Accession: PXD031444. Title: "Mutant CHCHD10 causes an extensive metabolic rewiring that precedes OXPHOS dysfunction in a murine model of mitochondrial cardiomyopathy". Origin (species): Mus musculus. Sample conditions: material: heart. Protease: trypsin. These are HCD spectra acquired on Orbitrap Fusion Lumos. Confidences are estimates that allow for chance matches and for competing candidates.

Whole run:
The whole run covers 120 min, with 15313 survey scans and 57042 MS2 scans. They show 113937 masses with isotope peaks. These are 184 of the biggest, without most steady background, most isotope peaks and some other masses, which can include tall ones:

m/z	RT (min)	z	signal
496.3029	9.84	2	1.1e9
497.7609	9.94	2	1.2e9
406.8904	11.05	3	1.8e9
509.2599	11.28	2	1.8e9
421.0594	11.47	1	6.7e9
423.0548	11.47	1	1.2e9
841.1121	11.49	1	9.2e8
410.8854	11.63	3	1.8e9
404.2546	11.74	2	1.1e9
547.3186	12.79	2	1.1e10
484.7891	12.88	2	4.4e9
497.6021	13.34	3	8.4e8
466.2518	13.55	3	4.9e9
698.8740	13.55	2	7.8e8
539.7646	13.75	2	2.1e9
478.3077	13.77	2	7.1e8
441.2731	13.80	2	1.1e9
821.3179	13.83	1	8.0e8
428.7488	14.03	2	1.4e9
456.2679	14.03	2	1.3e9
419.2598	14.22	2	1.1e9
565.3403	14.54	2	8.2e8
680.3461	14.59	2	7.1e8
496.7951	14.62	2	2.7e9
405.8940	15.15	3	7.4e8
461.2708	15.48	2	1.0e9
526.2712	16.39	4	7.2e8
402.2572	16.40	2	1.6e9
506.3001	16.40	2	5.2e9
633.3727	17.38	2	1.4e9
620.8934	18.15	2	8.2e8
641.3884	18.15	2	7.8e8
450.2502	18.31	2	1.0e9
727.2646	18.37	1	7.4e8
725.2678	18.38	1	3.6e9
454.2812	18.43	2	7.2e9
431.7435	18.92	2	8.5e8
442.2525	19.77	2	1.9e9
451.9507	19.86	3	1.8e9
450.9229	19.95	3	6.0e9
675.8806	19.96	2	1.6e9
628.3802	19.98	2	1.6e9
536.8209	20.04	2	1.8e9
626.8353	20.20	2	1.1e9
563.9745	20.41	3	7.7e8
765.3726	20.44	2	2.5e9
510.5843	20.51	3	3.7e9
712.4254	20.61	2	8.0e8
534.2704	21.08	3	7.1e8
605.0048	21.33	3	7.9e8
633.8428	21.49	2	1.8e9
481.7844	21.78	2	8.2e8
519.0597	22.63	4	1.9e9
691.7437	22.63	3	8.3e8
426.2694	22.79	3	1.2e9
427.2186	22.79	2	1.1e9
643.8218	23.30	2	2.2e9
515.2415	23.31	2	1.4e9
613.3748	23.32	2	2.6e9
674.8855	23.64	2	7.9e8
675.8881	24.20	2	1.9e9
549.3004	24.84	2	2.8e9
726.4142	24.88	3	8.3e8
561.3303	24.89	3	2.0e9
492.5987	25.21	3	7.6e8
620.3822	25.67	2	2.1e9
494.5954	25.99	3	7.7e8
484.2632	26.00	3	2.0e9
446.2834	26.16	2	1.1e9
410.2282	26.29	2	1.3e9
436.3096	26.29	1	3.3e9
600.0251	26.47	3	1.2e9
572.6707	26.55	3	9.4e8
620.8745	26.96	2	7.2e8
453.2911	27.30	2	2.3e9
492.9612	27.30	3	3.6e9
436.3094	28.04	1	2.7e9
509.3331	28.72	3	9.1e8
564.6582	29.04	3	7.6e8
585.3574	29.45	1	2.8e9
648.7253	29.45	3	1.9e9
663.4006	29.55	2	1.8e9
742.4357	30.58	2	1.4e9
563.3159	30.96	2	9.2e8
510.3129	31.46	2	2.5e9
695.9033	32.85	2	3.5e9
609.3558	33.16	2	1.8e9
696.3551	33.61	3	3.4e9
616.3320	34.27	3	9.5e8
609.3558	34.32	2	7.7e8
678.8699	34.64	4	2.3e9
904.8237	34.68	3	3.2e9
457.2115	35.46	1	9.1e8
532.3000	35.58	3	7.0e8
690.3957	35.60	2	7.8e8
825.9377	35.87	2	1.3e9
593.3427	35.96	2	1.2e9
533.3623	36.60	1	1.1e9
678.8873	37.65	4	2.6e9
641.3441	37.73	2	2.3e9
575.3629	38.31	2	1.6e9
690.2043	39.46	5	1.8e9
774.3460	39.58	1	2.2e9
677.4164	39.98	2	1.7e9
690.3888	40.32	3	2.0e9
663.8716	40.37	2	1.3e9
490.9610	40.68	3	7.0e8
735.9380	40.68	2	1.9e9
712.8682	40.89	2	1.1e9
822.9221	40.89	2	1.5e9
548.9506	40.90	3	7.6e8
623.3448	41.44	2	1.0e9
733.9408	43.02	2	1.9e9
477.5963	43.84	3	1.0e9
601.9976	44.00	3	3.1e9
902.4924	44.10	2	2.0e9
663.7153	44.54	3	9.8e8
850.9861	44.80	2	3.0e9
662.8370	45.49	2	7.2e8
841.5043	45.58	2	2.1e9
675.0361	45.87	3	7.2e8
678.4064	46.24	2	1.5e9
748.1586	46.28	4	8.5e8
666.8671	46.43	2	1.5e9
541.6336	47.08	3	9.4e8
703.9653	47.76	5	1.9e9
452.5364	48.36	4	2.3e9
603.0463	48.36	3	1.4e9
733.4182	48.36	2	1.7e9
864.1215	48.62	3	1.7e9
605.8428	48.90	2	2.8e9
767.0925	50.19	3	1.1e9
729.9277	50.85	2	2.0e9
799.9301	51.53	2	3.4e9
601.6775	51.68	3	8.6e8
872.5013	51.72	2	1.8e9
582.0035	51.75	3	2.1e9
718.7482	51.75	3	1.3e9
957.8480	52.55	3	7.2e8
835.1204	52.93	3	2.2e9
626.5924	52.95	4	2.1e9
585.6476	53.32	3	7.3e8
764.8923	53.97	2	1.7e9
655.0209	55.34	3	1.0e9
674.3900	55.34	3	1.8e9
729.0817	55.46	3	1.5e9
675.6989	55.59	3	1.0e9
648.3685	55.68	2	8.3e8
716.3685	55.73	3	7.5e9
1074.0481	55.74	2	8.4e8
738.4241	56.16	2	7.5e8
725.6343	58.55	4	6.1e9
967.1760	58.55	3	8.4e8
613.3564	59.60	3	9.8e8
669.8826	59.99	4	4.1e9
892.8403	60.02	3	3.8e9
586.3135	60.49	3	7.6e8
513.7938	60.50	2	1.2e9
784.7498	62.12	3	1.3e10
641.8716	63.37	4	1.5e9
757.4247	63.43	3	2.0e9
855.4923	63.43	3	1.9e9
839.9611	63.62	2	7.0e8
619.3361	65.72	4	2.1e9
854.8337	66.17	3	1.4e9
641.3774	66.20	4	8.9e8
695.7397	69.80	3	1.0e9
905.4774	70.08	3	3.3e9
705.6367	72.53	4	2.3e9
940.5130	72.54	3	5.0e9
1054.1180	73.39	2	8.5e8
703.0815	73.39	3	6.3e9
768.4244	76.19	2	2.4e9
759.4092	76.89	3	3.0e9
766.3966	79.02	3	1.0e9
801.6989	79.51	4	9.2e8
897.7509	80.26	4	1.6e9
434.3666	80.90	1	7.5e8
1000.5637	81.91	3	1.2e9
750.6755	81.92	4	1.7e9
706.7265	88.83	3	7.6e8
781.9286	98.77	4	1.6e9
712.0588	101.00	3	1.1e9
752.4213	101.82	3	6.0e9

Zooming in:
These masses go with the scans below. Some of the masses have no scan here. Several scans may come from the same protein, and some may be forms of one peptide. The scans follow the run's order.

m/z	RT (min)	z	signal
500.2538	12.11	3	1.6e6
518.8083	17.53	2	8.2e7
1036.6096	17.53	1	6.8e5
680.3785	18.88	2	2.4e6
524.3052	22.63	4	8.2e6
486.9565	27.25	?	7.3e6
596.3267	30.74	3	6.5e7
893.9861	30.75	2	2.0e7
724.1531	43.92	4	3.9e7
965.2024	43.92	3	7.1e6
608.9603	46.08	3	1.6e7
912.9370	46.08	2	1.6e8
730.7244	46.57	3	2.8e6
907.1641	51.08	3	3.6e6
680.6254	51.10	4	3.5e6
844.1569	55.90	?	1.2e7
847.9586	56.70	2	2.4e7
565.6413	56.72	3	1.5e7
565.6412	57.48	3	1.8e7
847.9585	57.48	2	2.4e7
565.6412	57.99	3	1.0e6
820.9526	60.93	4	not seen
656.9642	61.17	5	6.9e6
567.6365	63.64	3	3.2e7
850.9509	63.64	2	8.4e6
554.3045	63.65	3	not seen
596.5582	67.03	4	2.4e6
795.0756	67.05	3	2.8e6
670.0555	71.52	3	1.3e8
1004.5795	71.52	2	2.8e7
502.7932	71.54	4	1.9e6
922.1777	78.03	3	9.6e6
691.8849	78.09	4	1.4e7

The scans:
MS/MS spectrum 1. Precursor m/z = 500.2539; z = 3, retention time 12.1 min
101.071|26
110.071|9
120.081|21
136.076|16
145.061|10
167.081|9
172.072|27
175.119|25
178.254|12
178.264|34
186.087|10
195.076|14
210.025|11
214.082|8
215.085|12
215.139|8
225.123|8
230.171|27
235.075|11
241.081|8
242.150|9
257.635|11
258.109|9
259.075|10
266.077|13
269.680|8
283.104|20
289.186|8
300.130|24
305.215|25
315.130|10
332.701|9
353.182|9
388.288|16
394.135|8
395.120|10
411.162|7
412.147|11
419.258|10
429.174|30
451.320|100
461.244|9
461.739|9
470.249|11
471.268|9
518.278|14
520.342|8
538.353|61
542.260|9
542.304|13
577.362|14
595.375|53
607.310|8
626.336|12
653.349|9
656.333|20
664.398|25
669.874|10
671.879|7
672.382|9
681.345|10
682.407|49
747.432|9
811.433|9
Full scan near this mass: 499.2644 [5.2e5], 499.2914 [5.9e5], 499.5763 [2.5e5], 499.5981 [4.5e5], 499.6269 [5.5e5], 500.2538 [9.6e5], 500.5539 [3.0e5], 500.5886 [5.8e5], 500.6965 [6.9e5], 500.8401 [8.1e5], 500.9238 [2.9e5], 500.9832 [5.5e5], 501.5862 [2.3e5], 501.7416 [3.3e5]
Peaks accounted for: 451.320: y1 +K(+304.21) | 538.353: y2 +S | 269.680: y2++ | 595.375: y3 +G | 682.407: y4 +S | 172.072: b2 +NG | 300.130: b3 +Q | 429.174: b4 +E | 542.260: b5 +I | 520.342: y2-H2O | 577.362: y3-H2O | 289.186: y3-H2O++ | 664.398: y4-H2O | 332.701: y4-H2O++ | 811.433: y5-H2O | 470.249: y6-H2O++ | 283.104: b3-NH3 | 411.162: b4-H2O | 412.147: b4-NH3 | 145.061: SG internal | 186.087: GQ internal | 235.075: M(+15.99)S internal | 242.150: IQ internal | 258.109: QE internal | 315.130: GQE internal | 101.071: imm. Q | 305.215: tag ion
Proposed peptides:
1) NGQEIQM(+15.99)SGSK(+304.21): 99%
From: Myosin-binding protein C, cardiac-type (Mybpc3, O70468)

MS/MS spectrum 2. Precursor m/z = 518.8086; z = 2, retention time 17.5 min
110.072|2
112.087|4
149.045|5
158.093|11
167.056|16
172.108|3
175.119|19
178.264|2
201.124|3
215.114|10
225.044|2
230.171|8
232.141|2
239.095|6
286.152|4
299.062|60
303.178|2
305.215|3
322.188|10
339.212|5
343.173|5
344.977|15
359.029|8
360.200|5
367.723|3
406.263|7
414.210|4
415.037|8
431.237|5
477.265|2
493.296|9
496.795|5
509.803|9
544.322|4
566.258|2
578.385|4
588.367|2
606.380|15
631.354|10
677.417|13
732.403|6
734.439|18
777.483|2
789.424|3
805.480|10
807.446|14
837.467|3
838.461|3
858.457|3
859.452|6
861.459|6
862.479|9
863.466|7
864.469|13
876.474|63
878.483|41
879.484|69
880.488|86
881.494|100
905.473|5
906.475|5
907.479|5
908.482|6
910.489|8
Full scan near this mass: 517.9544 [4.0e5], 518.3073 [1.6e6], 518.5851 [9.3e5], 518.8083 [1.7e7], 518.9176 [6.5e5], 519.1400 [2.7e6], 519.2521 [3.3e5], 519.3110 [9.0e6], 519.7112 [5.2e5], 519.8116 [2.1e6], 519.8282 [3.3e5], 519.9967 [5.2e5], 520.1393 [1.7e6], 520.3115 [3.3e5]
Peaks accounted for: 175.119: y1 +R | 232.141: y2 +G | 303.178: y3 +A | 360.200: y4 +G | 431.237: y5 +A | 544.322: y6 +L | 631.354: y7 +S | 406.263: b1 +(+304.21)-T | 493.296: b2 +S | 606.380: b3 +L | 677.417: b4 +A | 734.439: b5 +G | 805.480: b6 +A | 158.093: y1-NH3 | 215.114: y2-NH3 | 286.152: y3-NH3 | 343.173: y4-NH3 | 414.210: y5-NH3 | 588.367: b3-H2O | 578.385: a3 | 777.483: a6 | 509.803: precursor-H2O++ | 112.087: imm. R-NH3 | 305.215: tag ion
Proposed peptides:
1) (+304.21)-TSLAGAGR: 99%
From: Myosin-binding protein C, cardiac-type (Mybpc3, O70468)

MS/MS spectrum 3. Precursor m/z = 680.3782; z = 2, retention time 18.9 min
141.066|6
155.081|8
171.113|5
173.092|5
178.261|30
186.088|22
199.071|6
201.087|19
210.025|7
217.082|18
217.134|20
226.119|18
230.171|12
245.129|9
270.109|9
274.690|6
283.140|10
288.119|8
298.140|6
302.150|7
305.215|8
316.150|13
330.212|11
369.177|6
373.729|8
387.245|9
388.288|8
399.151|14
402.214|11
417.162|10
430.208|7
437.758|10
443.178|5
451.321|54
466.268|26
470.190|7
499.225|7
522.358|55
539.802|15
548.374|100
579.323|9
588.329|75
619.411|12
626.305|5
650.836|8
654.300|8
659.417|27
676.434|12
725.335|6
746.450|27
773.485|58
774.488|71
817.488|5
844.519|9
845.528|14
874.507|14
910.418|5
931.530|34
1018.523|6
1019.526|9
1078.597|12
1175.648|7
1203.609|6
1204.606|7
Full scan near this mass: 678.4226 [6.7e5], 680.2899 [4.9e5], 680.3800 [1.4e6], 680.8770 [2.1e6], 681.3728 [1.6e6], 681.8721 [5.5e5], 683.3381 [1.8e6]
Peaks accounted for: 451.321: y1 +K(+304.21) | 548.374: y2 +P | 619.411: y3 +A | 676.434: y4 +G | 773.485: y5 +P | 387.245: y5++ | 844.519: y6 +A | 201.087: b2 +AE | 288.119: b3 +S | 417.162: b4 +E | 270.109: b3-H2O | 399.151: b4-H2O | 173.092: a2 | 226.119: APG internal | 298.140: SEV-H2O internal | 316.150: SEV internal | 305.215: tag ion
Proposed peptides:
1) AESEVAPGAPK(+304.21): 99%
From: a variant or close relative of Myosin-binding protein C, cardiac-type (Mybpc3, O70468)

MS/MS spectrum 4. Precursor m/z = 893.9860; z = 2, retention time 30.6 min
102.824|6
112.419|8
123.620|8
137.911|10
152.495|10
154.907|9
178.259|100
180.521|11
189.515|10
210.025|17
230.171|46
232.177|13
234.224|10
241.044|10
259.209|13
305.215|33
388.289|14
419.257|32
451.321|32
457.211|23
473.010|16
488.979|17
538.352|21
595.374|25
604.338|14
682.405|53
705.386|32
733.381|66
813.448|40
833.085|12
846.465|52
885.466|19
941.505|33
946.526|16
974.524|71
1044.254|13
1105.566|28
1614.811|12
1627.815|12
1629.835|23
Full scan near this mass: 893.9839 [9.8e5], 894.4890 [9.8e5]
Relative to scan 1, this peptide measures about 288.22 Da heavier. Recurring here: scan 1's y1, y2, y3 and y4.
Peaks accounted for: 451.321: y1 +K(+304.21) | 538.352: y2 +S | 595.374: y3 +G | 682.405: y4 +S | 813.448: y5 +M | 941.505: y6 +Q | 419.257: b1 +(+304.21)-N | 604.338: b3 +GQ | 733.381: b4 +E | 846.465: b5 +I | 974.524: b6 +Q | 1105.566: b7 +M | 705.386: a4 | 946.526: a6 | 885.466: precursor-NH3++ | 305.215: tag ion
Proposed peptides:
1) (+304.21)-NGQEIQMSGSK(+304.21): 99%
From: Myosin-binding protein C, cardiac-type (Mybpc3, O70468)

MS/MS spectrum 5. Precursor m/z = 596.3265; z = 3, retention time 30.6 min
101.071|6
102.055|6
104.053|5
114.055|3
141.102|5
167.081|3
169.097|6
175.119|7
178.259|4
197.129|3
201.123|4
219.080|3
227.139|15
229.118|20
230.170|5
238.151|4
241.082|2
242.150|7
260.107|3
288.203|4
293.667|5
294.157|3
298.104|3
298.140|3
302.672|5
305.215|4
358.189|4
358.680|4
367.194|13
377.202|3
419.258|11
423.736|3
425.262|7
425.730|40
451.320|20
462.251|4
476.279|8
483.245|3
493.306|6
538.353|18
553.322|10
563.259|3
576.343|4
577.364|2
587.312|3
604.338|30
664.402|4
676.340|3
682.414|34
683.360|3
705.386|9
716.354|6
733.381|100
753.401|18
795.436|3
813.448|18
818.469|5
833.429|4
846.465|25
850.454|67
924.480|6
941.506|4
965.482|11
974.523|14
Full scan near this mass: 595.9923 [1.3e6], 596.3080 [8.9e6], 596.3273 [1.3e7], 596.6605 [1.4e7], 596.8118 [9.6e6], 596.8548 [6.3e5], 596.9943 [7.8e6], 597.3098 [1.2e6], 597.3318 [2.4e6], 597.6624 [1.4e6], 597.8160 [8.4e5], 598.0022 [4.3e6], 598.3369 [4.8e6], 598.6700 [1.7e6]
Same neutral mass as scan 4, in a different charge state and at about the same time. The peaks in common include scan 4's b3, b4, b5, b6, y1, y2, y5 and y6.
Peaks accounted for: 451.320: y1 +K(+304.21) | 538.353: y2 +S | 813.448: y5 +MSG | 941.506: y6 +Q | 419.258: b1 +(+304.21)-N | 476.279: b2 +G | 604.338: b3 +Q | 733.381: b4 +E | 846.465: b5 +I | 974.523: b6 +Q | 577.364: y3-H2O | 664.402: y4-H2O | 795.436: y5-H2O | 924.480: y6-NH3 | 462.251: y6-H2O++ | 676.340: y10-NH3++ | 587.312: b3-NH3 | 716.354: b4-NH3 | 576.343: a3 | 705.386: a4 | 818.469: a5 | 219.080: MS internal | 242.150: IQ internal | 260.107: QM internal | 101.071: imm. Q | 102.055: imm. E | 104.053: imm. M | 305.215: tag ion
Proposed peptides:
1) (+304.21)-NGQEIQMSGSK(+304.21): 99%
From: Myosin-binding protein C, cardiac-type (Mybpc3, O70468)

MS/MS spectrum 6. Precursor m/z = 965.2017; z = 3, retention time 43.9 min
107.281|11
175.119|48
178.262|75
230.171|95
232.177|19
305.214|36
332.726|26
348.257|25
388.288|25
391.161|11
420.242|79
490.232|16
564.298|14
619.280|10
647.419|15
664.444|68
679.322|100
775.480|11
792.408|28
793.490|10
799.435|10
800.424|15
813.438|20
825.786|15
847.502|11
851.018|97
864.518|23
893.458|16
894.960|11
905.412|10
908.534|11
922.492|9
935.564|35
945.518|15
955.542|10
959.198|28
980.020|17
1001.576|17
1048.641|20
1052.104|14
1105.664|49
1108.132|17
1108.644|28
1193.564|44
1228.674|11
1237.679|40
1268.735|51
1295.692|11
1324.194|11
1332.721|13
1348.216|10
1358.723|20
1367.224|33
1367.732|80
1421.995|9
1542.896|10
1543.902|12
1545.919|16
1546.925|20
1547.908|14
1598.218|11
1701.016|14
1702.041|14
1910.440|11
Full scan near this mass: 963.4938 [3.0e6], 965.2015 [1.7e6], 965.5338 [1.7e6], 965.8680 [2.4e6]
Peaks accounted for: 175.119: y1 +R | 664.444: y3 +GK(+304.21) | 332.726: y3++ | 793.490: y4 +E | 864.518: y5 +A | 935.564: y6 +A | 1048.641: y7 +L | 1105.664: y8 +G | 1268.735: y9 +Y | 1701.016: y10 +K(+304.21) | 851.018: y10++ | 908.534: y11++ +D | 1108.132: y15++ | 1237.679: y18++ +GSD | 420.242: b1 +(+304.21)-D | 564.298: b3 +GS | 679.322: b4 +D | 792.408: b5 +I | 893.458: b6 +T | 1193.564: b9 +AND | 813.438: b10++ +K(+304.21) | 894.960: b11++ +Y | 980.020: b13++ +GL | 647.419: y3-NH3 | 775.480: y4-H2O | 847.502: y5-NH3 | 1228.674: y18-H2O++ | 959.198: precursor-H2O+++ | 305.214: tag ion
Proposed peptides:
1) (+304.21)-DGSDITANDK(+304.21)YGLAAEGK(+304.21)R: 99%
From: Myosin-binding protein C, cardiac-type (Mybpc3, O70468)

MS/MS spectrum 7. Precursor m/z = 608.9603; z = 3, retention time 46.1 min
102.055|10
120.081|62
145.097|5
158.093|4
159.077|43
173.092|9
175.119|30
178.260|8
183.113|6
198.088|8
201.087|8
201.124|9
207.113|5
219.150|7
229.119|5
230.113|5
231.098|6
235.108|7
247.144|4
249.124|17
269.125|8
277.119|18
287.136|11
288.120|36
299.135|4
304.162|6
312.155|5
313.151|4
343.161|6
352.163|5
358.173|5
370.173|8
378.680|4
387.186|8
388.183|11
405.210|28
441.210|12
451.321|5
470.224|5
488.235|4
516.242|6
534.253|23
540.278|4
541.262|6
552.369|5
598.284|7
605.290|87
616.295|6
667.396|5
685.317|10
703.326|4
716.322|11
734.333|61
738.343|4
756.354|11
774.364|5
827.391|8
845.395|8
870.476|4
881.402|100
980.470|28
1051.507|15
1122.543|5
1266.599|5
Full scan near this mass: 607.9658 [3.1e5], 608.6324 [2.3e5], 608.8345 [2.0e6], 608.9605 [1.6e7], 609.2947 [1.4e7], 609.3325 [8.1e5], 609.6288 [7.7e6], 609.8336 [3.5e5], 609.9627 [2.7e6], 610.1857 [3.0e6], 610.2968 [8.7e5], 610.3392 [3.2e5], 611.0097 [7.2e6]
Peaks accounted for: 175.119: y1 +R | 304.162: y2 +E | 405.210: y3 +T | 534.253: y4 +E | 605.290: y5 +A | 734.333: y6 +E | 881.402: y7 +F | 980.470: y8 +V | 1051.507: y9 +A | 1122.543: y10 +A | 1266.599: y12 +GS | 159.077: b2 +SA | 288.120: b3 +E | 387.186: b4 +V | 488.235: b5 +T | 616.295: b7 +AG | 703.326: b8 +S | 774.364: b9 +A | 845.395: b10 +A | 158.093: y1-NH3 | 287.136: y2-NH3 | 388.183: y3-NH3 | 516.242: y4-H2O | 716.322: y6-H2O | 470.224: b5-H2O | 541.262: b6-H2O | 598.284: b7-H2O | 685.317: b8-H2O | 756.354: b9-H2O | 827.391: b10-H2O | 145.097: TA-CO internal | 173.092: TA internal | 183.113: VT-H2O internal | 201.087: AE internal | 201.124: VT internal | 219.150: VF-CO internal | 229.119: EV internal | 230.113: TAG internal | 231.098: ET internal | 247.144: VF internal | 249.124: FE-CO internal | 277.119: FE internal | 102.055: imm. E | 120.081: imm. F
Proposed peptides:
1) SAEVTAGSAAVFEAETER: 99%
From: Myosin-binding protein C, cardiac-type (Mybpc3, O70468)

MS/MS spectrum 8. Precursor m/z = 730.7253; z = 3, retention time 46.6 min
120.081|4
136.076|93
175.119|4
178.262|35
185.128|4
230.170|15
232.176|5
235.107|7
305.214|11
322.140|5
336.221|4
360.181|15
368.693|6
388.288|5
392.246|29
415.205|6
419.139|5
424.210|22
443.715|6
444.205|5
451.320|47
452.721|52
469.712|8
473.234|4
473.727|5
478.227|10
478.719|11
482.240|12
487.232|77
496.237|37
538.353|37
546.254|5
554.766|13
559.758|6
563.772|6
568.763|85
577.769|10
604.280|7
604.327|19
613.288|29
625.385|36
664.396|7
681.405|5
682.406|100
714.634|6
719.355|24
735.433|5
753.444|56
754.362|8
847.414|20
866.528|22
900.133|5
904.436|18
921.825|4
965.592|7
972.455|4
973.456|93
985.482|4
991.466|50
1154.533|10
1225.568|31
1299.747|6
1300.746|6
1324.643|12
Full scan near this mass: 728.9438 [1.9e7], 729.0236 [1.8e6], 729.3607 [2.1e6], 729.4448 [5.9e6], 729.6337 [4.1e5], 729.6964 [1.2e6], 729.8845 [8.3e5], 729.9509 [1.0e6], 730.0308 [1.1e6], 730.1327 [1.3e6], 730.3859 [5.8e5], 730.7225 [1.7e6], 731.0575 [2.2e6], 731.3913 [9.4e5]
Peaks accounted for: 451.320: y1 +K(+304.21) | 538.353: y2 +S | 625.385: y3 +S | 682.406: y4 +G | 753.444: y5 +A | 866.528: y6 +I | 965.592: y7 +V | 392.246: b1 +(+304.21)-S | 604.327: b3 +PD | 719.355: b4 +D | 847.414: b5 +Q | 904.436: b6 +G | 991.466: b7 +S | 1154.533: b8 +Y | 1225.568: b9 +A | 1324.643: b10 +V | 664.396: y4-H2O | 735.433: y5-H2O | 973.456: b7-H2O | 185.128: IA internal | 235.107: YA internal | 322.140: SYA internal | 136.076: imm. Y | 305.214: tag ion
Proposed peptides:
1) (+304.21)-SPDDQGSYAVIAGSSK(+304.21): 99%
From: Myosin-binding protein C, cardiac-type (Mybpc3, O70468)

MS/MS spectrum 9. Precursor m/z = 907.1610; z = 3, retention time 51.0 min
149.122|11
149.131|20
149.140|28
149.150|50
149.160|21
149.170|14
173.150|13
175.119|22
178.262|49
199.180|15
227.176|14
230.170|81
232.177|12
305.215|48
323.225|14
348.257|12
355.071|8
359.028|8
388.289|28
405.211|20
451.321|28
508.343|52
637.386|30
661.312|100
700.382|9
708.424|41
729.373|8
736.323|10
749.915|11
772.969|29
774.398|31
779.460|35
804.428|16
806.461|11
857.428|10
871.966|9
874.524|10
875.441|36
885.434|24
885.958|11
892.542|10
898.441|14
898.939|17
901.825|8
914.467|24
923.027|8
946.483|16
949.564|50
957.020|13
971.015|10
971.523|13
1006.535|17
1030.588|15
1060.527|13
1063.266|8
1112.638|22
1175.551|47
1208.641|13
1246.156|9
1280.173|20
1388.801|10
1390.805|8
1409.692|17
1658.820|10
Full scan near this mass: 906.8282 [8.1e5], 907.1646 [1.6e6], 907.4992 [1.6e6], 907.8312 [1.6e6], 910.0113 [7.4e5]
Peaks accounted for: 451.321: y1 +K(+304.21) | 508.343: y2 +G | 637.386: y3 +E | 708.424: y4 +A | 779.460: y5 +A | 892.542: y6 +L | 949.564: y7 +G | 1112.638: y8 +Y | 772.969: y9++ +K(+304.21) | 923.027: y12++ +AND | 661.312: b4 | 774.398: b5 +I | 875.441: b6 +T | 946.483: b7 +A | 1060.527: b8 +N | 1175.551: b9 +D | 804.428: b10++ +K(+304.21) | 885.958: b11++ +Y | 914.467: b12++ +G | 971.015: b13++ +L | 1006.535: b14++ +A | 874.524: y6-H2O | 857.428: b6-H2O | 405.211: YGLA internal | 305.215: tag ion | 971.523: b13++ isotope
Proposed peptides:
1) (+304.21)-D(-18.01)GSDITANDK(+304.21)YGLAAEGK(+304.21): 35%
2) (+304.21)-DGSD(-18.01)ITANDK(+304.21)YGLAAEGK(+304.21): 35%
3) (+304.21)-DGS(-18.01)DITANDK(+304.21)YGLAAEGK(+304.21): 20%
The fragments leave the site open.
From: Myosin-binding protein C, cardiac-type (Mybpc3, O70468)

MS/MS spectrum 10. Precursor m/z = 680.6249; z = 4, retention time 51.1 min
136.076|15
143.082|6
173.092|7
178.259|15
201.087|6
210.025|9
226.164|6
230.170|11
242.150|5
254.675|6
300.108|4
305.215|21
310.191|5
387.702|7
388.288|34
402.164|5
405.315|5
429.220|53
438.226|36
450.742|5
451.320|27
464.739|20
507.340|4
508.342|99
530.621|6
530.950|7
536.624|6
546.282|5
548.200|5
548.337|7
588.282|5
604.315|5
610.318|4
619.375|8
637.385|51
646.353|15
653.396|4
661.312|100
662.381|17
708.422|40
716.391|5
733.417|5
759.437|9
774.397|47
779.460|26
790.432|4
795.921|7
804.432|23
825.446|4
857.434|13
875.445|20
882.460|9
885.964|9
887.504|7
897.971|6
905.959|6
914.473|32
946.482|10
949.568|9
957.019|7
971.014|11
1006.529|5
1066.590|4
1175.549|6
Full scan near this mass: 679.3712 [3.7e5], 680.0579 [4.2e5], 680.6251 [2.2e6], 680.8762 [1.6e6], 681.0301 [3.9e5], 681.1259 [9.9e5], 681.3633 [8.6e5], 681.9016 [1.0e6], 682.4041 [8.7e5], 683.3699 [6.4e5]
Peaks accounted for: 451.320: y1 +K(+304.21) | 226.164: y1++ | 508.342: y2 +G | 254.675: y2++ | 637.385: y3 +E | 708.422: y4 +A | 779.460: y5 +A | 949.568: y7 +GL | 887.504: y11++ | 546.282: b3 +(+304.21)-D(-18.01)GS | 661.312: b4 +D | 774.397: b5 +I | 875.445: b6 +T | 946.482: b7 +A | 1175.549: b9 +ND | 804.432: b10++ +K(+304.21) | 885.964: b11++ +Y | 914.473: b12++ +G | 971.014: b13++ +L | 1006.529: b14++ +A | 619.375: y3-H2O | 310.191: y3-H2O++ | 857.434: b6-H2O | 795.921: b10-NH3++ | 905.959: b12-NH3++ | 143.082: AA internal | 173.092: TA internal | 201.087: AE internal | 242.150: GLA internal | 402.164: TAND internal | 548.337: DK(+304.21) internal | 653.396: K(+304.21)YG internal | 662.381: NDK(+304.21) internal | 733.417: ANDK(+304.21) internal | 825.446: NDK(+304.21)Y internal | 136.076: imm. Y | 305.215: tag ion
Proposed peptides:
1) (+304.21)-D(-18.01)GSDITANDK(+304.21)YGLAAEGK(+304.21): 45%
2) (+304.21)-DGS(-18.01)DITANDK(+304.21)YGLAAEGK(+304.21): 25%
3) (+304.21)-DGSD(-18.01)ITANDK(+304.21)YGLAAEGK(+304.21): 15%
The fragments leave the site open.
From: Myosin-binding protein C, cardiac-type (Mybpc3, O70468)

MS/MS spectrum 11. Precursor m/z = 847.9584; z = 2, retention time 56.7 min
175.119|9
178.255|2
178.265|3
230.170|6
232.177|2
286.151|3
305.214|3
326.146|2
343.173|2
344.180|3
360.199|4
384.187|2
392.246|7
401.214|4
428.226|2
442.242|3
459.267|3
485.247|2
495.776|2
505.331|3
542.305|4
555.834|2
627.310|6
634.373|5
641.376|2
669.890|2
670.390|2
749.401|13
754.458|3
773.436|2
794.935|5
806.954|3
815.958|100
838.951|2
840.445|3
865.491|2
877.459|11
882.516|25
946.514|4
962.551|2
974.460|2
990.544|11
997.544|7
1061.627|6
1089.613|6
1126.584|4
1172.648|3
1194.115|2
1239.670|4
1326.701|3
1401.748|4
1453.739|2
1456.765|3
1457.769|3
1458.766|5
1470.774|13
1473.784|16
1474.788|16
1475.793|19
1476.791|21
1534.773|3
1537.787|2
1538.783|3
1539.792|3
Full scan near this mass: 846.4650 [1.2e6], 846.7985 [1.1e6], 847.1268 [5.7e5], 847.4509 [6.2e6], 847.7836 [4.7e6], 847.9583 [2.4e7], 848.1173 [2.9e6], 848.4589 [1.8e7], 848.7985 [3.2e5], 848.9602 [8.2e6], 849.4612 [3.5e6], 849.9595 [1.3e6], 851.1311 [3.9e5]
Peaks accounted for: 175.119: y1 +R | 360.199: y3 +GQ | 459.267: y4 +V | 946.514: y8 | 392.246: b1 +(+304.21)-S | 505.331: b2 +L | 634.373: b3 +E | 749.401: b4 +D | 877.459: b5 +Q | 990.544: b6 +L | 1089.613: b7 +V | 286.151: y2-NH3 | 343.173: y3-NH3 | 442.242: y4-NH3 | 542.305: y5-CH4SO | 641.376: y6-CH4SO | 754.458: y7-CH4SO | 401.214: y7-NH3++ | 882.516: y8-CH4SO | 997.544: y9-CH4SO | 1126.584: y10-CH4SO | 1239.670: y11-CH4SO | 1172.648: b8-CH4SO | 962.551: a6 | 815.958: precursor-CH4SO++ | 838.951: precursor-H2O++ | 305.214: tag ion
Proposed peptides:
1) (+304.21)-SLEDQLVM(+15.99)VGQR: 99%
From: Myosin-binding protein C, cardiac-type (Mybpc3, O70468)

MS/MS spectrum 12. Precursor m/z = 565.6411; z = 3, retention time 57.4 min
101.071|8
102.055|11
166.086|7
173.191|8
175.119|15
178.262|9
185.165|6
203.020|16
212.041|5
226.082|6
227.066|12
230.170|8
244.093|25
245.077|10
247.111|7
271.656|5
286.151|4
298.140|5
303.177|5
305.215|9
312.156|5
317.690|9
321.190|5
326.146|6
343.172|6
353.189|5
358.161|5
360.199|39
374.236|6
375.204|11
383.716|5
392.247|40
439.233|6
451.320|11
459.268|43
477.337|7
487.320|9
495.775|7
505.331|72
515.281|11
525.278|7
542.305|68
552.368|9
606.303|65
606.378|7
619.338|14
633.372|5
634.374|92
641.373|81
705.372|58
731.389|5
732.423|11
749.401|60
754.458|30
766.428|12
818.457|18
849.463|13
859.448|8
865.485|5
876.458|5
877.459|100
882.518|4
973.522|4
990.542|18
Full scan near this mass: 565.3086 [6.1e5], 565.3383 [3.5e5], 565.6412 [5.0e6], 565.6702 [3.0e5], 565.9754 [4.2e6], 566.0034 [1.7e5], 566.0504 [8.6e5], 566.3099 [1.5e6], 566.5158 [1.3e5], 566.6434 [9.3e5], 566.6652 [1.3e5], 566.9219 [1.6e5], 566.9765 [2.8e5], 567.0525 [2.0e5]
Same neutral mass as scan 11, in a different charge state. Shared peaks include scan 11's b2, b3, b4, b5, b6, y1, y3 and y4.
Peaks accounted for: 175.119: y1 +R | 303.177: y2 +Q | 360.199: y3 +G | 459.268: y4 +V | 606.303: y5 +M(+15.99) | 705.372: y6 +V | 353.189: y6++ | 818.457: y7 +L | 392.247: b1 +(+304.21)-S | 505.331: b2 +L | 634.374: b3 +E | 749.401: b4 +D | 877.459: b5 +Q | 990.542: b6 +L | 286.151: y2-NH3 | 343.172: y3-NH3 | 542.305: y5-CH4SO | 641.373: y6-CH4SO | 321.190: y6-CH4SO++ | 754.458: y7-CH4SO | 882.518: y8-CH4SO | 487.320: b2-H2O | 731.389: b4-H2O | 859.448: b5-H2O | 973.522: b6-NH3 | 477.337: a2 | 606.378: a3 | 849.463: a5 | 227.066: ED-H2O internal | 244.093: DQ internal | 245.077: ED internal | 247.111: VM(+15.99) internal | 358.161: LED internal | 101.071: imm. Q | 102.055: imm. E | 305.215: tag ion
Proposed peptides:
1) (+304.21)-SLEDQLVM(+15.99)VGQR: 99%
From: Myosin-binding protein C, cardiac-type (Mybpc3, O70468)

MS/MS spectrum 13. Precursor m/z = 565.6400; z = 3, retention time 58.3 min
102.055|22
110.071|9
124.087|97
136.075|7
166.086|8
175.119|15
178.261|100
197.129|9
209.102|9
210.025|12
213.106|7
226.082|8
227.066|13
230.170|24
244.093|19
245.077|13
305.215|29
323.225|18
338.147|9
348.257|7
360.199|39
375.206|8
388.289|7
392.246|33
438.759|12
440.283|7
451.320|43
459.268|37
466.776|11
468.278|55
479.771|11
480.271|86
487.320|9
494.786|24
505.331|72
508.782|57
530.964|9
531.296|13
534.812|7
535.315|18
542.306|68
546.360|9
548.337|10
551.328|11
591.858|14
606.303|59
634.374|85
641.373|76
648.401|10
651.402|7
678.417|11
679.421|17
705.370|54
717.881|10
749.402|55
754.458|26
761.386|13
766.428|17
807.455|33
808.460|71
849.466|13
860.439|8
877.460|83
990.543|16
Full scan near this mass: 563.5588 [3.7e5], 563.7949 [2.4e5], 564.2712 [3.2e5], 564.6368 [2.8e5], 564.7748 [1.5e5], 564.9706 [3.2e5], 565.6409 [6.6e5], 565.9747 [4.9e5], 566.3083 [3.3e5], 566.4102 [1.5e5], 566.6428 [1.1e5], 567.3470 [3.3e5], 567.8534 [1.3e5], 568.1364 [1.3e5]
Same precursor as scan 12. Shared peaks include that scan's b4, b5, b6, y1, y3, y4, y5 and y6.
Peaks accounted for: 175.119: y1 +R | 360.199: y3 +GQ | 459.268: y4 +V | 606.303: y5 +M(+15.99) | 705.370: y6 +V | 392.246: b1 +(+304.21)-S | 505.331: b2 +L | 634.374: b3 +E | 749.402: b4 +D | 877.460: b5 +Q | 990.543: b6 +L | 542.306: y5-CH4SO | 641.373: y6-CH4SO | 754.458: y7-CH4SO | 487.320: b2-H2O | 860.439: b5-NH3 | 849.466: a5 | 102.055: imm. E | 305.215: tag ion
Proposed peptides:
1) (+304.21)-SLEDQLVM(+15.99)VGQR: 99%
From: Myosin-binding protein C, cardiac-type (Mybpc3, O70468)

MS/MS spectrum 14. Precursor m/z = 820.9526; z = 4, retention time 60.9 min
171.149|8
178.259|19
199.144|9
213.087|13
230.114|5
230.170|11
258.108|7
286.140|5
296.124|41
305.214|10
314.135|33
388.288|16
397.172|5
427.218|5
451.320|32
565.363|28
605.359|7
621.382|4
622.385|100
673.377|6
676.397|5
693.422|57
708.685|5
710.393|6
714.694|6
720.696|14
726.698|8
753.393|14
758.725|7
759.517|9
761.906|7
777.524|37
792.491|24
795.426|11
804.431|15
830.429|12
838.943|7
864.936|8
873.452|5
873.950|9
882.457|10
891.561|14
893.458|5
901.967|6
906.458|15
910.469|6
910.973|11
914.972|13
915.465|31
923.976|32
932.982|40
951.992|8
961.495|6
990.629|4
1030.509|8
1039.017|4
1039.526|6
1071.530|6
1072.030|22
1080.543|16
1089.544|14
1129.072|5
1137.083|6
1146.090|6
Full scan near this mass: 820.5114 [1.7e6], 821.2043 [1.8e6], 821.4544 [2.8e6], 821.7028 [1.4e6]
Peaks accounted for: 451.320: y1 +K(+304.21) | 565.363: y2 +N | 622.385: y3 +G | 693.422: y4 +A | 792.491: y5 +V | 891.561: y6 +V | 990.629: y7 +V | 258.108: b2 +QE | 761.906: b10++ | 838.943: b12++ +PG | 882.457: b13++ +S | 932.982: b14++ +T | 1039.017: b16++ +PD | 1089.544: b17++ +T | 726.698: b17+++ | 1146.090: b18++ +I | 605.359: y3-NH3 | 676.397: y4-NH3 | 673.377: b9-NH3++ | 753.393: b10-NH3++ | 873.452: b13-H2O++ | 873.950: b13-NH3++ | 923.976: b14-H2O++ | 1030.509: b16-NH3++ | 1080.543: b17-H2O++ | 1137.083: b18-H2O++ | 230.114: a2 | 171.149: VV-CO internal | 199.144: VV internal | 213.087: PD internal | 286.140: STP internal | 296.124: TPD-H2O internal | 314.135: TPD internal | 427.218: PDTI internal | 305.214: tag ion | 1039.526: b16++ isotope
Proposed peptides:
1) QEPPK(+304.21)IHLDC(+57.02)PGSTPDTIVVVAGNK(+304.21): 99%
From: a variant or close relative of Myosin-binding protein C, cardiac-type (Mybpc3, O70468)

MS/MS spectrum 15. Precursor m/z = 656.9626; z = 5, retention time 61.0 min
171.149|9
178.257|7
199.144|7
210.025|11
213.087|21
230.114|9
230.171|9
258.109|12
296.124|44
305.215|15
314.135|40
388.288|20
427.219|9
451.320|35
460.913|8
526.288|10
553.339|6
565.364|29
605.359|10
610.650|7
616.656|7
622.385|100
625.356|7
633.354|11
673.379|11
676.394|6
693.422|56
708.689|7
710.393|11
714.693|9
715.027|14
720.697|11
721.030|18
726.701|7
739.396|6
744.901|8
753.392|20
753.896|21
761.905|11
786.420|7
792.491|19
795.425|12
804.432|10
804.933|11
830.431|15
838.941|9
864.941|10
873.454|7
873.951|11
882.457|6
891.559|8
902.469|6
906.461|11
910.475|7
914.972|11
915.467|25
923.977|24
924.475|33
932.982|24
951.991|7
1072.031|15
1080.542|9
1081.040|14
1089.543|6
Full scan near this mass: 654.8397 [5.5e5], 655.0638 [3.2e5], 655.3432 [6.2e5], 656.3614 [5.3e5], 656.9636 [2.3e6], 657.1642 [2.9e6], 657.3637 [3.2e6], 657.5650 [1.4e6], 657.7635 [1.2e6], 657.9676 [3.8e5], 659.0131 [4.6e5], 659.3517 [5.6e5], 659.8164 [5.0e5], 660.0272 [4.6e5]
Same neutral mass as scan 14, at another charge and at about the same time. Recurring here: scan 14's b17++, b17+++, y1, y2, y3, y4, y5 and y6.
Peaks accounted for: 451.320: y1 +K(+304.21) | 565.364: y2 +N | 622.385: y3 +G | 693.422: y4 +A | 792.491: y5 +V | 891.559: y6 +V | 258.109: b2 +QE | 761.905: b10++ | 838.941: b12++ +PG | 882.457: b13++ +S | 932.982: b14++ +T | 1089.543: b17++ +PDT | 726.701: b17+++ | 605.359: y3-NH3 | 676.394: y4-NH3 | 673.379: b9-NH3++ | 753.392: b10-NH3++ | 873.454: b13-H2O++ | 873.951: b13-NH3++ | 923.977: b14-H2O++ | 924.475: b14-NH3++ | 1080.542: b17-H2O++ | 1081.040: b17-NH3++ | 230.114: a2 | 171.149: VV-CO internal | 199.144: VV internal | 213.087: PD internal | 296.124: TPD-H2O internal | 314.135: TPD internal | 427.219: PDTI internal | 526.288: PDTIV internal | 625.356: PDTIVV internal | 305.215: tag ion | 753.896: b10-NH3++ isotope
Proposed peptides:
1) QEPPK(+304.21)IHLDC(+57.02)PGSTPDTIVVVAGNK(+304.21): 99%
From: a variant or close relative of Myosin-binding protein C, cardiac-type (Mybpc3, O70468)

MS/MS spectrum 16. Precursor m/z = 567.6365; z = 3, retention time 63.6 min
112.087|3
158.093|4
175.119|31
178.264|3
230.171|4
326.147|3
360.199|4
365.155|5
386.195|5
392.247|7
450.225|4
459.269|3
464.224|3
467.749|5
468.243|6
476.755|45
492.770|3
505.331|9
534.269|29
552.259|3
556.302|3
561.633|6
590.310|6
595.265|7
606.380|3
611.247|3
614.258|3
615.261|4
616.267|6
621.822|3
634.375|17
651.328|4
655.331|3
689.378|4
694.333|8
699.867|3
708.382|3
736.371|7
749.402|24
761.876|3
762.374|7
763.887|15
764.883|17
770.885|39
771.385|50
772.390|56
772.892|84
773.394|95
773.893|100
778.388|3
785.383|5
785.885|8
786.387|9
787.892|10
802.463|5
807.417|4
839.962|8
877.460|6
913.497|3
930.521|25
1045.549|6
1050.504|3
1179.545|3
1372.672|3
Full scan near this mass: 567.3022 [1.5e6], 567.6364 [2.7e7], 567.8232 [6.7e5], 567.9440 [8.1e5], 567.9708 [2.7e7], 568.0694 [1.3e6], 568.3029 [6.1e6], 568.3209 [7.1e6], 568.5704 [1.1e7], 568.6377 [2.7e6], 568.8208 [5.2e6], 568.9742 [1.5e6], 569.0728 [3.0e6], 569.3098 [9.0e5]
Compared with scan 11, the neutral mass is about 5.99 Da heavier. Shared peaks include scan 11's b1, b2, b3, y1, y3 and y4.
Peaks accounted for: 175.119: y1 +R | 360.199: y3 +GQ | 459.269: y4 +V | 590.310: y5 +M | 689.378: y6 +V | 802.463: y7 +L | 930.521: y8 +Q | 534.269: y9++ +D(+21.98) | 655.331: y11++ +LE | 392.247: b1 +(+304.21)-S | 505.331: b2 +L | 634.375: b3 +E | 771.385: b4 +D(+21.98) | 158.093: y1-NH3 | 913.497: y8-NH3 | 1050.504: y9-NH3 | 1179.545: y10-NH3 | 606.380: a3 | 561.633: precursor-H2O+++ | 112.087: imm. R-NH3
Proposed peptides:
1) (+304.21)-SLEDQLVMVGQR with a sodium ion in place of a proton (+21.982 Da); the site is not settled: 90%
From: Myosin-binding protein C, cardiac-type (Mybpc3, O70468)

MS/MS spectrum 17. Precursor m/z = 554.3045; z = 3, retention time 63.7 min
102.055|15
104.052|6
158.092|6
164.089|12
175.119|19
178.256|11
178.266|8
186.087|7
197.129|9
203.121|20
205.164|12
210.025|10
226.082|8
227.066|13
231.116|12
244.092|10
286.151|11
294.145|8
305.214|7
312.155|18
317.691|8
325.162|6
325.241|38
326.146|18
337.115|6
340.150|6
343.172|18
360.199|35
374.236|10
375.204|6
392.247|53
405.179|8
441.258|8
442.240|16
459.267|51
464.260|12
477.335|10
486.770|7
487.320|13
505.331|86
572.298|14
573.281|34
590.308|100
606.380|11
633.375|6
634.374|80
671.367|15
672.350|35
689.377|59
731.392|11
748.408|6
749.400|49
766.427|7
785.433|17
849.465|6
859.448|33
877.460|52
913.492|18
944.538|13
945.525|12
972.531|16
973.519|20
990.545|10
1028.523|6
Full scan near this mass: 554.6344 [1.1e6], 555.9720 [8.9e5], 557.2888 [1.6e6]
Peaks accounted for: no assignments
Proposed peptides: not identified

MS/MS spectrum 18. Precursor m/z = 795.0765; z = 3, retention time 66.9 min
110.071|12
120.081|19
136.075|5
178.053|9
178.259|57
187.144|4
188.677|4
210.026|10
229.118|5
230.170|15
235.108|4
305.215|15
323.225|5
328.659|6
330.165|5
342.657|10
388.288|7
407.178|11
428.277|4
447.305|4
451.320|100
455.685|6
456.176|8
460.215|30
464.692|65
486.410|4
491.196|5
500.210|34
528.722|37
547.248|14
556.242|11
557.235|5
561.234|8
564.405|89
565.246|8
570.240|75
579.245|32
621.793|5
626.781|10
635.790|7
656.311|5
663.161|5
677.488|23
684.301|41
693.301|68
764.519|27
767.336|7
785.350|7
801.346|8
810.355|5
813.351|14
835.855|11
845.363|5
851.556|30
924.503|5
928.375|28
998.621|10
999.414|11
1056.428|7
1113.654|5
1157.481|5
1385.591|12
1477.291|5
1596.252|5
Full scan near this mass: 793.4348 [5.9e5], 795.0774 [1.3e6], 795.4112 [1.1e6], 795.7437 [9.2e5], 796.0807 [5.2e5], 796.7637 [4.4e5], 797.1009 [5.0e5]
Peaks accounted for: 451.320: y1 +K(+304.21) | 564.405: y2 +L | 677.488: y3 +L | 764.519: y4 +S | 851.556: y5 +S | 998.621: y6 +F | 1113.654: y7 +D | 460.215: b4 | 547.248: b5 +S | 684.301: b6 +H | 342.657: b6++ | 813.351: b7 +E | 407.178: b7++ | 928.375: b8 +D | 464.692: b8++ | 999.414: b9 +A | 500.210: b9++ | 1056.428: b10 +G | 528.722: b10++ | 1157.481: b11 +T | 579.245: b11++ | 635.790: b12++ +L | 1385.591: b13 +D | 693.301: b13++ | 810.355: b15++ +FS | 455.685: b8-H2O++ | 456.176: b8-NH3++ | 570.240: b11-H2O++ | 626.781: b12-H2O++ | 801.346: b15-H2O++ | 656.311: a6 | 785.350: a7 | 229.118: LD internal | 235.108: FS internal | 330.165: TLD internal | 110.071: imm. H | 120.081: imm. F | 305.215: tag ion
Proposed peptides:
1) RTSDSHEDAGTLDFSSLLK(+304.21): 99%
From: a variant or close relative of Myosin-binding protein C, cardiac-type (Mybpc3, O70468)

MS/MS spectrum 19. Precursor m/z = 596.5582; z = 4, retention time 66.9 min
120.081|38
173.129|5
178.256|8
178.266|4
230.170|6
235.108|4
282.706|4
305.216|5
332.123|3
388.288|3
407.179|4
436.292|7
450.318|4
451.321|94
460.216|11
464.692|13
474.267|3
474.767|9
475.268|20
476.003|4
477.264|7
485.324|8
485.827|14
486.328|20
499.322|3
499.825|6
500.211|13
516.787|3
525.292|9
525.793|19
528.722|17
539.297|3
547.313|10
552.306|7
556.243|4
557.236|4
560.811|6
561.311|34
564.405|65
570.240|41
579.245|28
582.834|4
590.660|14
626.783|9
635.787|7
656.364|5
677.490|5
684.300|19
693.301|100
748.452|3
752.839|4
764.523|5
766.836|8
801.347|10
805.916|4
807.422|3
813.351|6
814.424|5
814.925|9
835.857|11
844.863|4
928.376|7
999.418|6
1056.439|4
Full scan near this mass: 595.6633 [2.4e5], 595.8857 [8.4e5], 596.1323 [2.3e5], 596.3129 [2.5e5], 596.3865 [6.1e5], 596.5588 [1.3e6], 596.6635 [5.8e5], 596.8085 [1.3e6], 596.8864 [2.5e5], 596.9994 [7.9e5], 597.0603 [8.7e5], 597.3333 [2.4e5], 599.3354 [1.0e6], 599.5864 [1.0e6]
The same neutral mass as scan 18, in a different charge state and at about the same time. The peaks in common include scan 18's b10++, b11++, b12++, b13++, y1, y2, y3 and y4.
Peaks accounted for: 451.321: y1 +K(+304.21) | 564.405: y2 +L | 282.706: y2++ | 677.490: y3 +L | 764.523: y4 +S | 460.216: b4 | 813.351: b7 +SHE | 407.179: b7++ | 928.376: b8 +D | 464.692: b8++ | 999.418: b9 +A | 500.211: b9++ | 1056.439: b10 +G | 528.722: b10++ | 579.245: b11++ +T | 635.787: b12++ +L | 693.301: b13++ +D | 766.836: b14++ +F | 570.240: b11-H2O++ | 626.783: b12-H2O++ | 801.347: b15-H2O++ | 844.863: b16-H2O++ | 235.108: FS internal | 120.081: imm. F | 305.216: tag ion
Proposed peptides:
1) RTSDSHEDAGTLDFSSLLK(+304.21): 99%
From: a variant or close relative of Myosin-binding protein C, cardiac-type (Mybpc3, O70468)

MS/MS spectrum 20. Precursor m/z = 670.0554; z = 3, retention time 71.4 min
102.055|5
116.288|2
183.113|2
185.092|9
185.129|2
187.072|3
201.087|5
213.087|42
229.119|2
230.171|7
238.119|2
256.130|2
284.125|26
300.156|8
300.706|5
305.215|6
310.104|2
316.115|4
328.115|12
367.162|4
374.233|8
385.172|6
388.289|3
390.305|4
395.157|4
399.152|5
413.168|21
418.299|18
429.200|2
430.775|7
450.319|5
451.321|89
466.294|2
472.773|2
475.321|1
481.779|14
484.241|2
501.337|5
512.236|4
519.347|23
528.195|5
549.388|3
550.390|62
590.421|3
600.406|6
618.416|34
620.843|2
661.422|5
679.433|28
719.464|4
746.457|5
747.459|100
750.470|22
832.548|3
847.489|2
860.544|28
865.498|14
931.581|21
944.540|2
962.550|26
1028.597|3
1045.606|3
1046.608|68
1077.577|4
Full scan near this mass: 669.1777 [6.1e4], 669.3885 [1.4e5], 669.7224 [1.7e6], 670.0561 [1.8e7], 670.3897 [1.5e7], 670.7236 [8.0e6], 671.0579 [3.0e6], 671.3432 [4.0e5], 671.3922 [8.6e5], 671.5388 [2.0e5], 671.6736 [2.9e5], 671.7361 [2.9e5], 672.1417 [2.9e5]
Peaks accounted for: 451.321: y1 +K(+304.21) | 550.390: y2 +V | 679.433: y3 +E | 750.470: y4 +A | 865.498: y5 +D | 962.550: y6 +P | 481.779: y6++ | 1077.577: y7 +D | 418.299: b1 +(+304.21)-L | 519.347: b2 +T | 618.416: b3 +V | 747.459: b4 +E | 860.544: b5 +L | 931.581: b6 +A | 1046.608: b7 +D | 661.422: y3-H2O | 847.489: y5-H2O | 944.540: y6-H2O | 472.773: y6-H2O++ | 501.337: b2-H2O | 600.406: b3-H2O | 1028.597: b7-H2O | 390.305: a1 | 590.421: a3 | 719.464: a4 | 832.548: a5 | 185.092: DP-CO internal | 185.129: LA internal | 187.072: AD internal | 201.087: AE internal | 213.087: DP internal | 229.119: VE internal | 284.125: ADP internal | 300.156: LAD internal | 316.115: DAE internal | 328.115: DPD internal | 399.152: ADPD internal | 413.168: PDAE internal | 429.200: ELAD internal | 512.236: PDAEV internal | 102.055: imm. E | 305.215: tag ion
Proposed peptides:
1) (+304.21)-LTVELADPDAEVK(+304.21): 99%
From: Myosin-binding protein C, cardiac-type (Mybpc3, O70468)

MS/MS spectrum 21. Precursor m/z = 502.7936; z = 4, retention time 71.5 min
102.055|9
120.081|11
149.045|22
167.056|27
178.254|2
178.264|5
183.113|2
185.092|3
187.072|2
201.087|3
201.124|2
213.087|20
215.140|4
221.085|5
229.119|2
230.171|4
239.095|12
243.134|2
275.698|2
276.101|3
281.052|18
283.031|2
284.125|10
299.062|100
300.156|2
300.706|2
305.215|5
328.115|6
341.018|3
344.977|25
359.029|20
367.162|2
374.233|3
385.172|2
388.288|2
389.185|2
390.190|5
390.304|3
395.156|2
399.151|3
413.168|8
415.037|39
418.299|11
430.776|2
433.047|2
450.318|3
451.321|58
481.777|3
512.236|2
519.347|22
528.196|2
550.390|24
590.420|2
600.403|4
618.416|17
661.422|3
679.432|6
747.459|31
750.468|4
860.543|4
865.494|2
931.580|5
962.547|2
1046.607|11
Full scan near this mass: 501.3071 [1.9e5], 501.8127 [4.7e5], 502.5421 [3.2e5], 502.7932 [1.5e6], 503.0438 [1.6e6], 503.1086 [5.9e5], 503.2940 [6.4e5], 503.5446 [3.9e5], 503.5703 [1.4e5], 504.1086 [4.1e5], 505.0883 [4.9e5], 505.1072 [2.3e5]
Same neutral mass as scan 20, in a different charge state and at about the same time. Shared peaks include scan 20's b7, y1, y2, y3, y4, y5, y6 and y6++.
Peaks accounted for: 451.321: y1 +K(+304.21) | 550.390: y2 +V | 275.698: y2++ | 679.432: y3 +E | 750.468: y4 +A | 865.494: y5 +D | 962.547: y6 +P | 481.777: y6++ | 418.299: b1 +(+304.21)-L | 519.347: b2 +T | 618.416: b3 +V | 747.459: b4 +E | 860.543: b5 +L | 931.580: b6 +A | 1046.607: b7 +D | 661.422: y3-H2O | 600.403: b3-H2O | 390.304: a1 | 590.420: a3 | 284.125: ADP internal | 300.156: LAD internal | 328.115: DPD internal | 399.151: ADPD internal | 413.168: PDAE internal | 512.236: PDAEV internal | 102.055: imm. E | 305.215: tag ion
Proposed peptides:
1) (+304.21)-LTVELADPDAEVK(+304.21): 99%
From: Myosin-binding protein C, cardiac-type (Mybpc3, O70468)

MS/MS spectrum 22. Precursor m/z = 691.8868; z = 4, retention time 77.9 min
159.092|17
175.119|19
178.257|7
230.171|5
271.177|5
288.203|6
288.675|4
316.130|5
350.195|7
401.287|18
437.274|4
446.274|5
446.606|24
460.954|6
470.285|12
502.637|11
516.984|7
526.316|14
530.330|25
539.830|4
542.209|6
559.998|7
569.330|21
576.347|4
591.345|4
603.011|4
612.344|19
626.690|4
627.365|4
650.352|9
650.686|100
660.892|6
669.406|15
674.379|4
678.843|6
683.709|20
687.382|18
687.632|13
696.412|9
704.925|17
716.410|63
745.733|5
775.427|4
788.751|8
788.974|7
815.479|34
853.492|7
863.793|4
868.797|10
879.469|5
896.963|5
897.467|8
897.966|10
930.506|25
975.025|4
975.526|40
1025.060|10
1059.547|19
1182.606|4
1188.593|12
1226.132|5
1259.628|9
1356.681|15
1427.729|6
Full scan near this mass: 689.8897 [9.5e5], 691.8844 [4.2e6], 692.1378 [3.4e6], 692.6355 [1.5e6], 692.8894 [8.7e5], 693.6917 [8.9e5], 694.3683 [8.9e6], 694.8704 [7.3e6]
Peaks accounted for: 175.119: y1 +R | 288.203: y2 +L | 401.287: y3 +I | 530.330: y4 +E | 716.410: y5 +W | 815.479: y6 +V | 930.506: y7 +D | 1059.547: y8 +E | 1188.593: y9 +E | 1259.628: y10 +A | 1356.681: y11 +P | 678.843: y11++ | 1427.729: y12 +A | 576.347: b2 +(+304.21)-RD | 288.675: b2++ | 669.406: b6++ | 446.606: b6+++ | 704.925: b7++ +A | 470.285: b7+++ | 502.637: b8+++ +P | 788.974: b9++ +A | 526.316: b9+++ | 853.492: b10++ +E | 569.330: b10+++ | 612.344: b11+++ +E | 975.526: b12++ +D | 650.686: b12+++ | 1025.060: b13++ +V | 683.709: b13+++ | 745.733: b14+++ +W | 788.751: b15+++ +E | 271.177: y2-NH3 | 350.195: y5-NH3++ | 539.830: b4-NH3++ | 660.892: b6-NH3++ | 696.412: b7-NH3++ | 687.382: precursor-H2O++++ | 687.632: precursor-NH3++++ | 316.130: WE internal | 542.209: PAEED internal | 159.092: imm. W
Proposed peptides:
1) (+304.21)-RDSK(+304.21)LEAPAEEDVWEILR: 99%
From: Myosin-binding protein C, cardiac-type (Mybpc3, O70468)

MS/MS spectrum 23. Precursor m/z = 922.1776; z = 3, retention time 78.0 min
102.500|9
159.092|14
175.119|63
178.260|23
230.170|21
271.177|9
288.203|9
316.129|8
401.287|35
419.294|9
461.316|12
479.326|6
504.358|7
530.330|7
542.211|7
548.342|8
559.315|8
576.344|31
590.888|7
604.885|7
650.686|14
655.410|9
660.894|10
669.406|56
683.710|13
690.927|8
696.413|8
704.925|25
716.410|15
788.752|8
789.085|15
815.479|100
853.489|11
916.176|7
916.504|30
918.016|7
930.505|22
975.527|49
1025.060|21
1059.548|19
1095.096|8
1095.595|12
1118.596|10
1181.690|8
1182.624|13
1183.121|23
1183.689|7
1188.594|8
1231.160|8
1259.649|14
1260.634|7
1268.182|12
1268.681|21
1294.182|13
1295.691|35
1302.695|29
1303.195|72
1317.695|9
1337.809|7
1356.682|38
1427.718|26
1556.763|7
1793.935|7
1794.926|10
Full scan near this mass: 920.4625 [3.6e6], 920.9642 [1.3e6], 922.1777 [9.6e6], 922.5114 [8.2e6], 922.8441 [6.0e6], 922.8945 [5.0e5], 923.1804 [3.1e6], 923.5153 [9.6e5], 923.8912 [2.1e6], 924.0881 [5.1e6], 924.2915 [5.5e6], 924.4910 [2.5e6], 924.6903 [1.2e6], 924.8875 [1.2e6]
Same neutral mass as scan 22, at another charge and at about the same time. Recurring here: that scan's y4, y5, y6, y7, y8, y9, y11 and y12.
Peaks accounted for: 175.119: y1 +R | 288.203: y2 +L | 401.287: y3 +I | 530.330: y4 +E | 716.410: y5 +W | 815.479: y6 +V | 930.505: y7 +D | 1059.548: y8 +E | 1188.594: y9 +E | 1356.682: y11 +PA | 1427.718: y12 +A | 1556.763: y13 +E | 1095.096: y16++ +SK(+304.21)L | 461.316: b1 +(+304.21)-R | 576.344: b2 +D | 548.342: b4++ +SK(+304.21) | 604.885: b5++ +L | 1337.809: b6 +E | 669.406: b6++ | 704.925: b7++ +A | 853.489: b10++ +PAE | 918.016: b11++ +E | 975.527: b12++ +D | 1025.060: b13++ +V | 1182.624: b15++ +WE | 271.177: y2-NH3 | 559.315: b2-NH3 | 660.894: b6-NH3++ | 696.413: b7-NH3++ | 916.176: precursor-H2O+++ | 916.504: precursor-NH3+++ | 316.129: WE internal | 542.211: PAEED internal | 159.092: imm. W | 1095.595: y16++ isotope | 1183.121: b15++ isotope
Proposed peptides:
1) (+304.21)-RDSK(+304.21)LEAPAEEDVWEILR: 99%
From: Myosin-binding protein C, cardiac-type (Mybpc3, O70468)

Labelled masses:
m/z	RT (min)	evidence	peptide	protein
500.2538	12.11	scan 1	NGQEIQM(+15.99)SGSK(+304.21)	Mybpc3
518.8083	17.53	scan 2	(+304.21)-TSLAGAGR	Mybpc3
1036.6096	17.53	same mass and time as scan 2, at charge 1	(+304.21)-TSLAGAGR	Mybpc3
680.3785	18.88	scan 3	AESEVAPGAPK(+304.21)	a variant or close relative of Mybpc3
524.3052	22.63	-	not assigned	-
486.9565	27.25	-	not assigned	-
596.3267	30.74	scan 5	(+304.21)-NGQEIQMSGSK(+304.21)	Mybpc3
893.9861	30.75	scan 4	(+304.21)-NGQEIQMSGSK(+304.21)	Mybpc3
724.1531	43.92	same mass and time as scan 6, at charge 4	(+304.21)-DGSDITANDK(+304.21)YGLAAEGK(+304.21)R	Mybpc3
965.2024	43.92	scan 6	(+304.21)-DGSDITANDK(+304.21)YGLAAEGK(+304.21)R	Mybpc3
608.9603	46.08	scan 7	SAEVTAGSAAVFEAETER	Mybpc3
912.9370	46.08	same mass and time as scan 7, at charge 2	SAEVTAGSAAVFEAETER	Mybpc3
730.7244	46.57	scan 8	(+304.21)-SPDDQGSYAVIAGSSK(+304.21)	Mybpc3
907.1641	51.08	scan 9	(+304.21)-D(-18.01)GSDITANDK(+304.21)YGLAAEGK(+304.21) (site uncertain)	Mybpc3
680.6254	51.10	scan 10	(+304.21)-D(-18.01)GSDITANDK(+304.21)YGLAAEGK(+304.21) (site uncertain)	Mybpc3
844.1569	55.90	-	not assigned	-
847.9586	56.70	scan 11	(+304.21)-SLEDQLVM(+15.99)VGQR	Mybpc3
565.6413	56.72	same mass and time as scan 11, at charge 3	(+304.21)-SLEDQLVM(+15.99)VGQR	Mybpc3
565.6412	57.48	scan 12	(+304.21)-SLEDQLVM(+15.99)VGQR	Mybpc3
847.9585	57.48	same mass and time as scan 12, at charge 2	(+304.21)-SLEDQLVM(+15.99)VGQR	Mybpc3
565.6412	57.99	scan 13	(+304.21)-SLEDQLVM(+15.99)VGQR	Mybpc3
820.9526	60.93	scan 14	QEPPK(+304.21)IHLDC(+57.02)PGSTPDTIVVVAGNK(+304.21)	a variant or close relative of Mybpc3
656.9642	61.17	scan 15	QEPPK(+304.21)IHLDC(+57.02)PGSTPDTIVVVAGNK(+304.21)	a variant or close relative of Mybpc3
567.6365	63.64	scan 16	(+304.21)-SLEDQLVMVGQR with a sodium ion in place of a proton (+21.982 Da) (unlocalised)	Mybpc3
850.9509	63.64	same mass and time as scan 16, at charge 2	(+304.21)-SLEDQLVMVGQR, carrying a sodium ion in place of a proton (+21.982 Da) at an undetermined site	Mybpc3
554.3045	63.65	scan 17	not assigned	-
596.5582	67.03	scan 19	RTSDSHEDAGTLDFSSLLK(+304.21)	a variant or close relative of Mybpc3
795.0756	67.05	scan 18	RTSDSHEDAGTLDFSSLLK(+304.21)	a variant or close relative of Mybpc3
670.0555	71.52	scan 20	(+304.21)-LTVELADPDAEVK(+304.21)	Mybpc3
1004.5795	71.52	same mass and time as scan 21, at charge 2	(+304.21)-LTVELADPDAEVK(+304.21)	Mybpc3
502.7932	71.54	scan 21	(+304.21)-LTVELADPDAEVK(+304.21)	Mybpc3
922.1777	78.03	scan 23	(+304.21)-RDSK(+304.21)LEAPAEEDVWEILR	Mybpc3
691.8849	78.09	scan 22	(+304.21)-RDSK(+304.21)LEAPAEEDVWEILR	Mybpc3

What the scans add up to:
- Scans 1, 2, 3, 4, 5, 6, 7, 8, 9, 10, 11, 12, 13, 14, 15, 16, 18, 19, 20, 21, 22 and 23: 12 peptides of Myosin-binding protein C, cardiac-type (Mybpc3, O70468) or of its close relatives.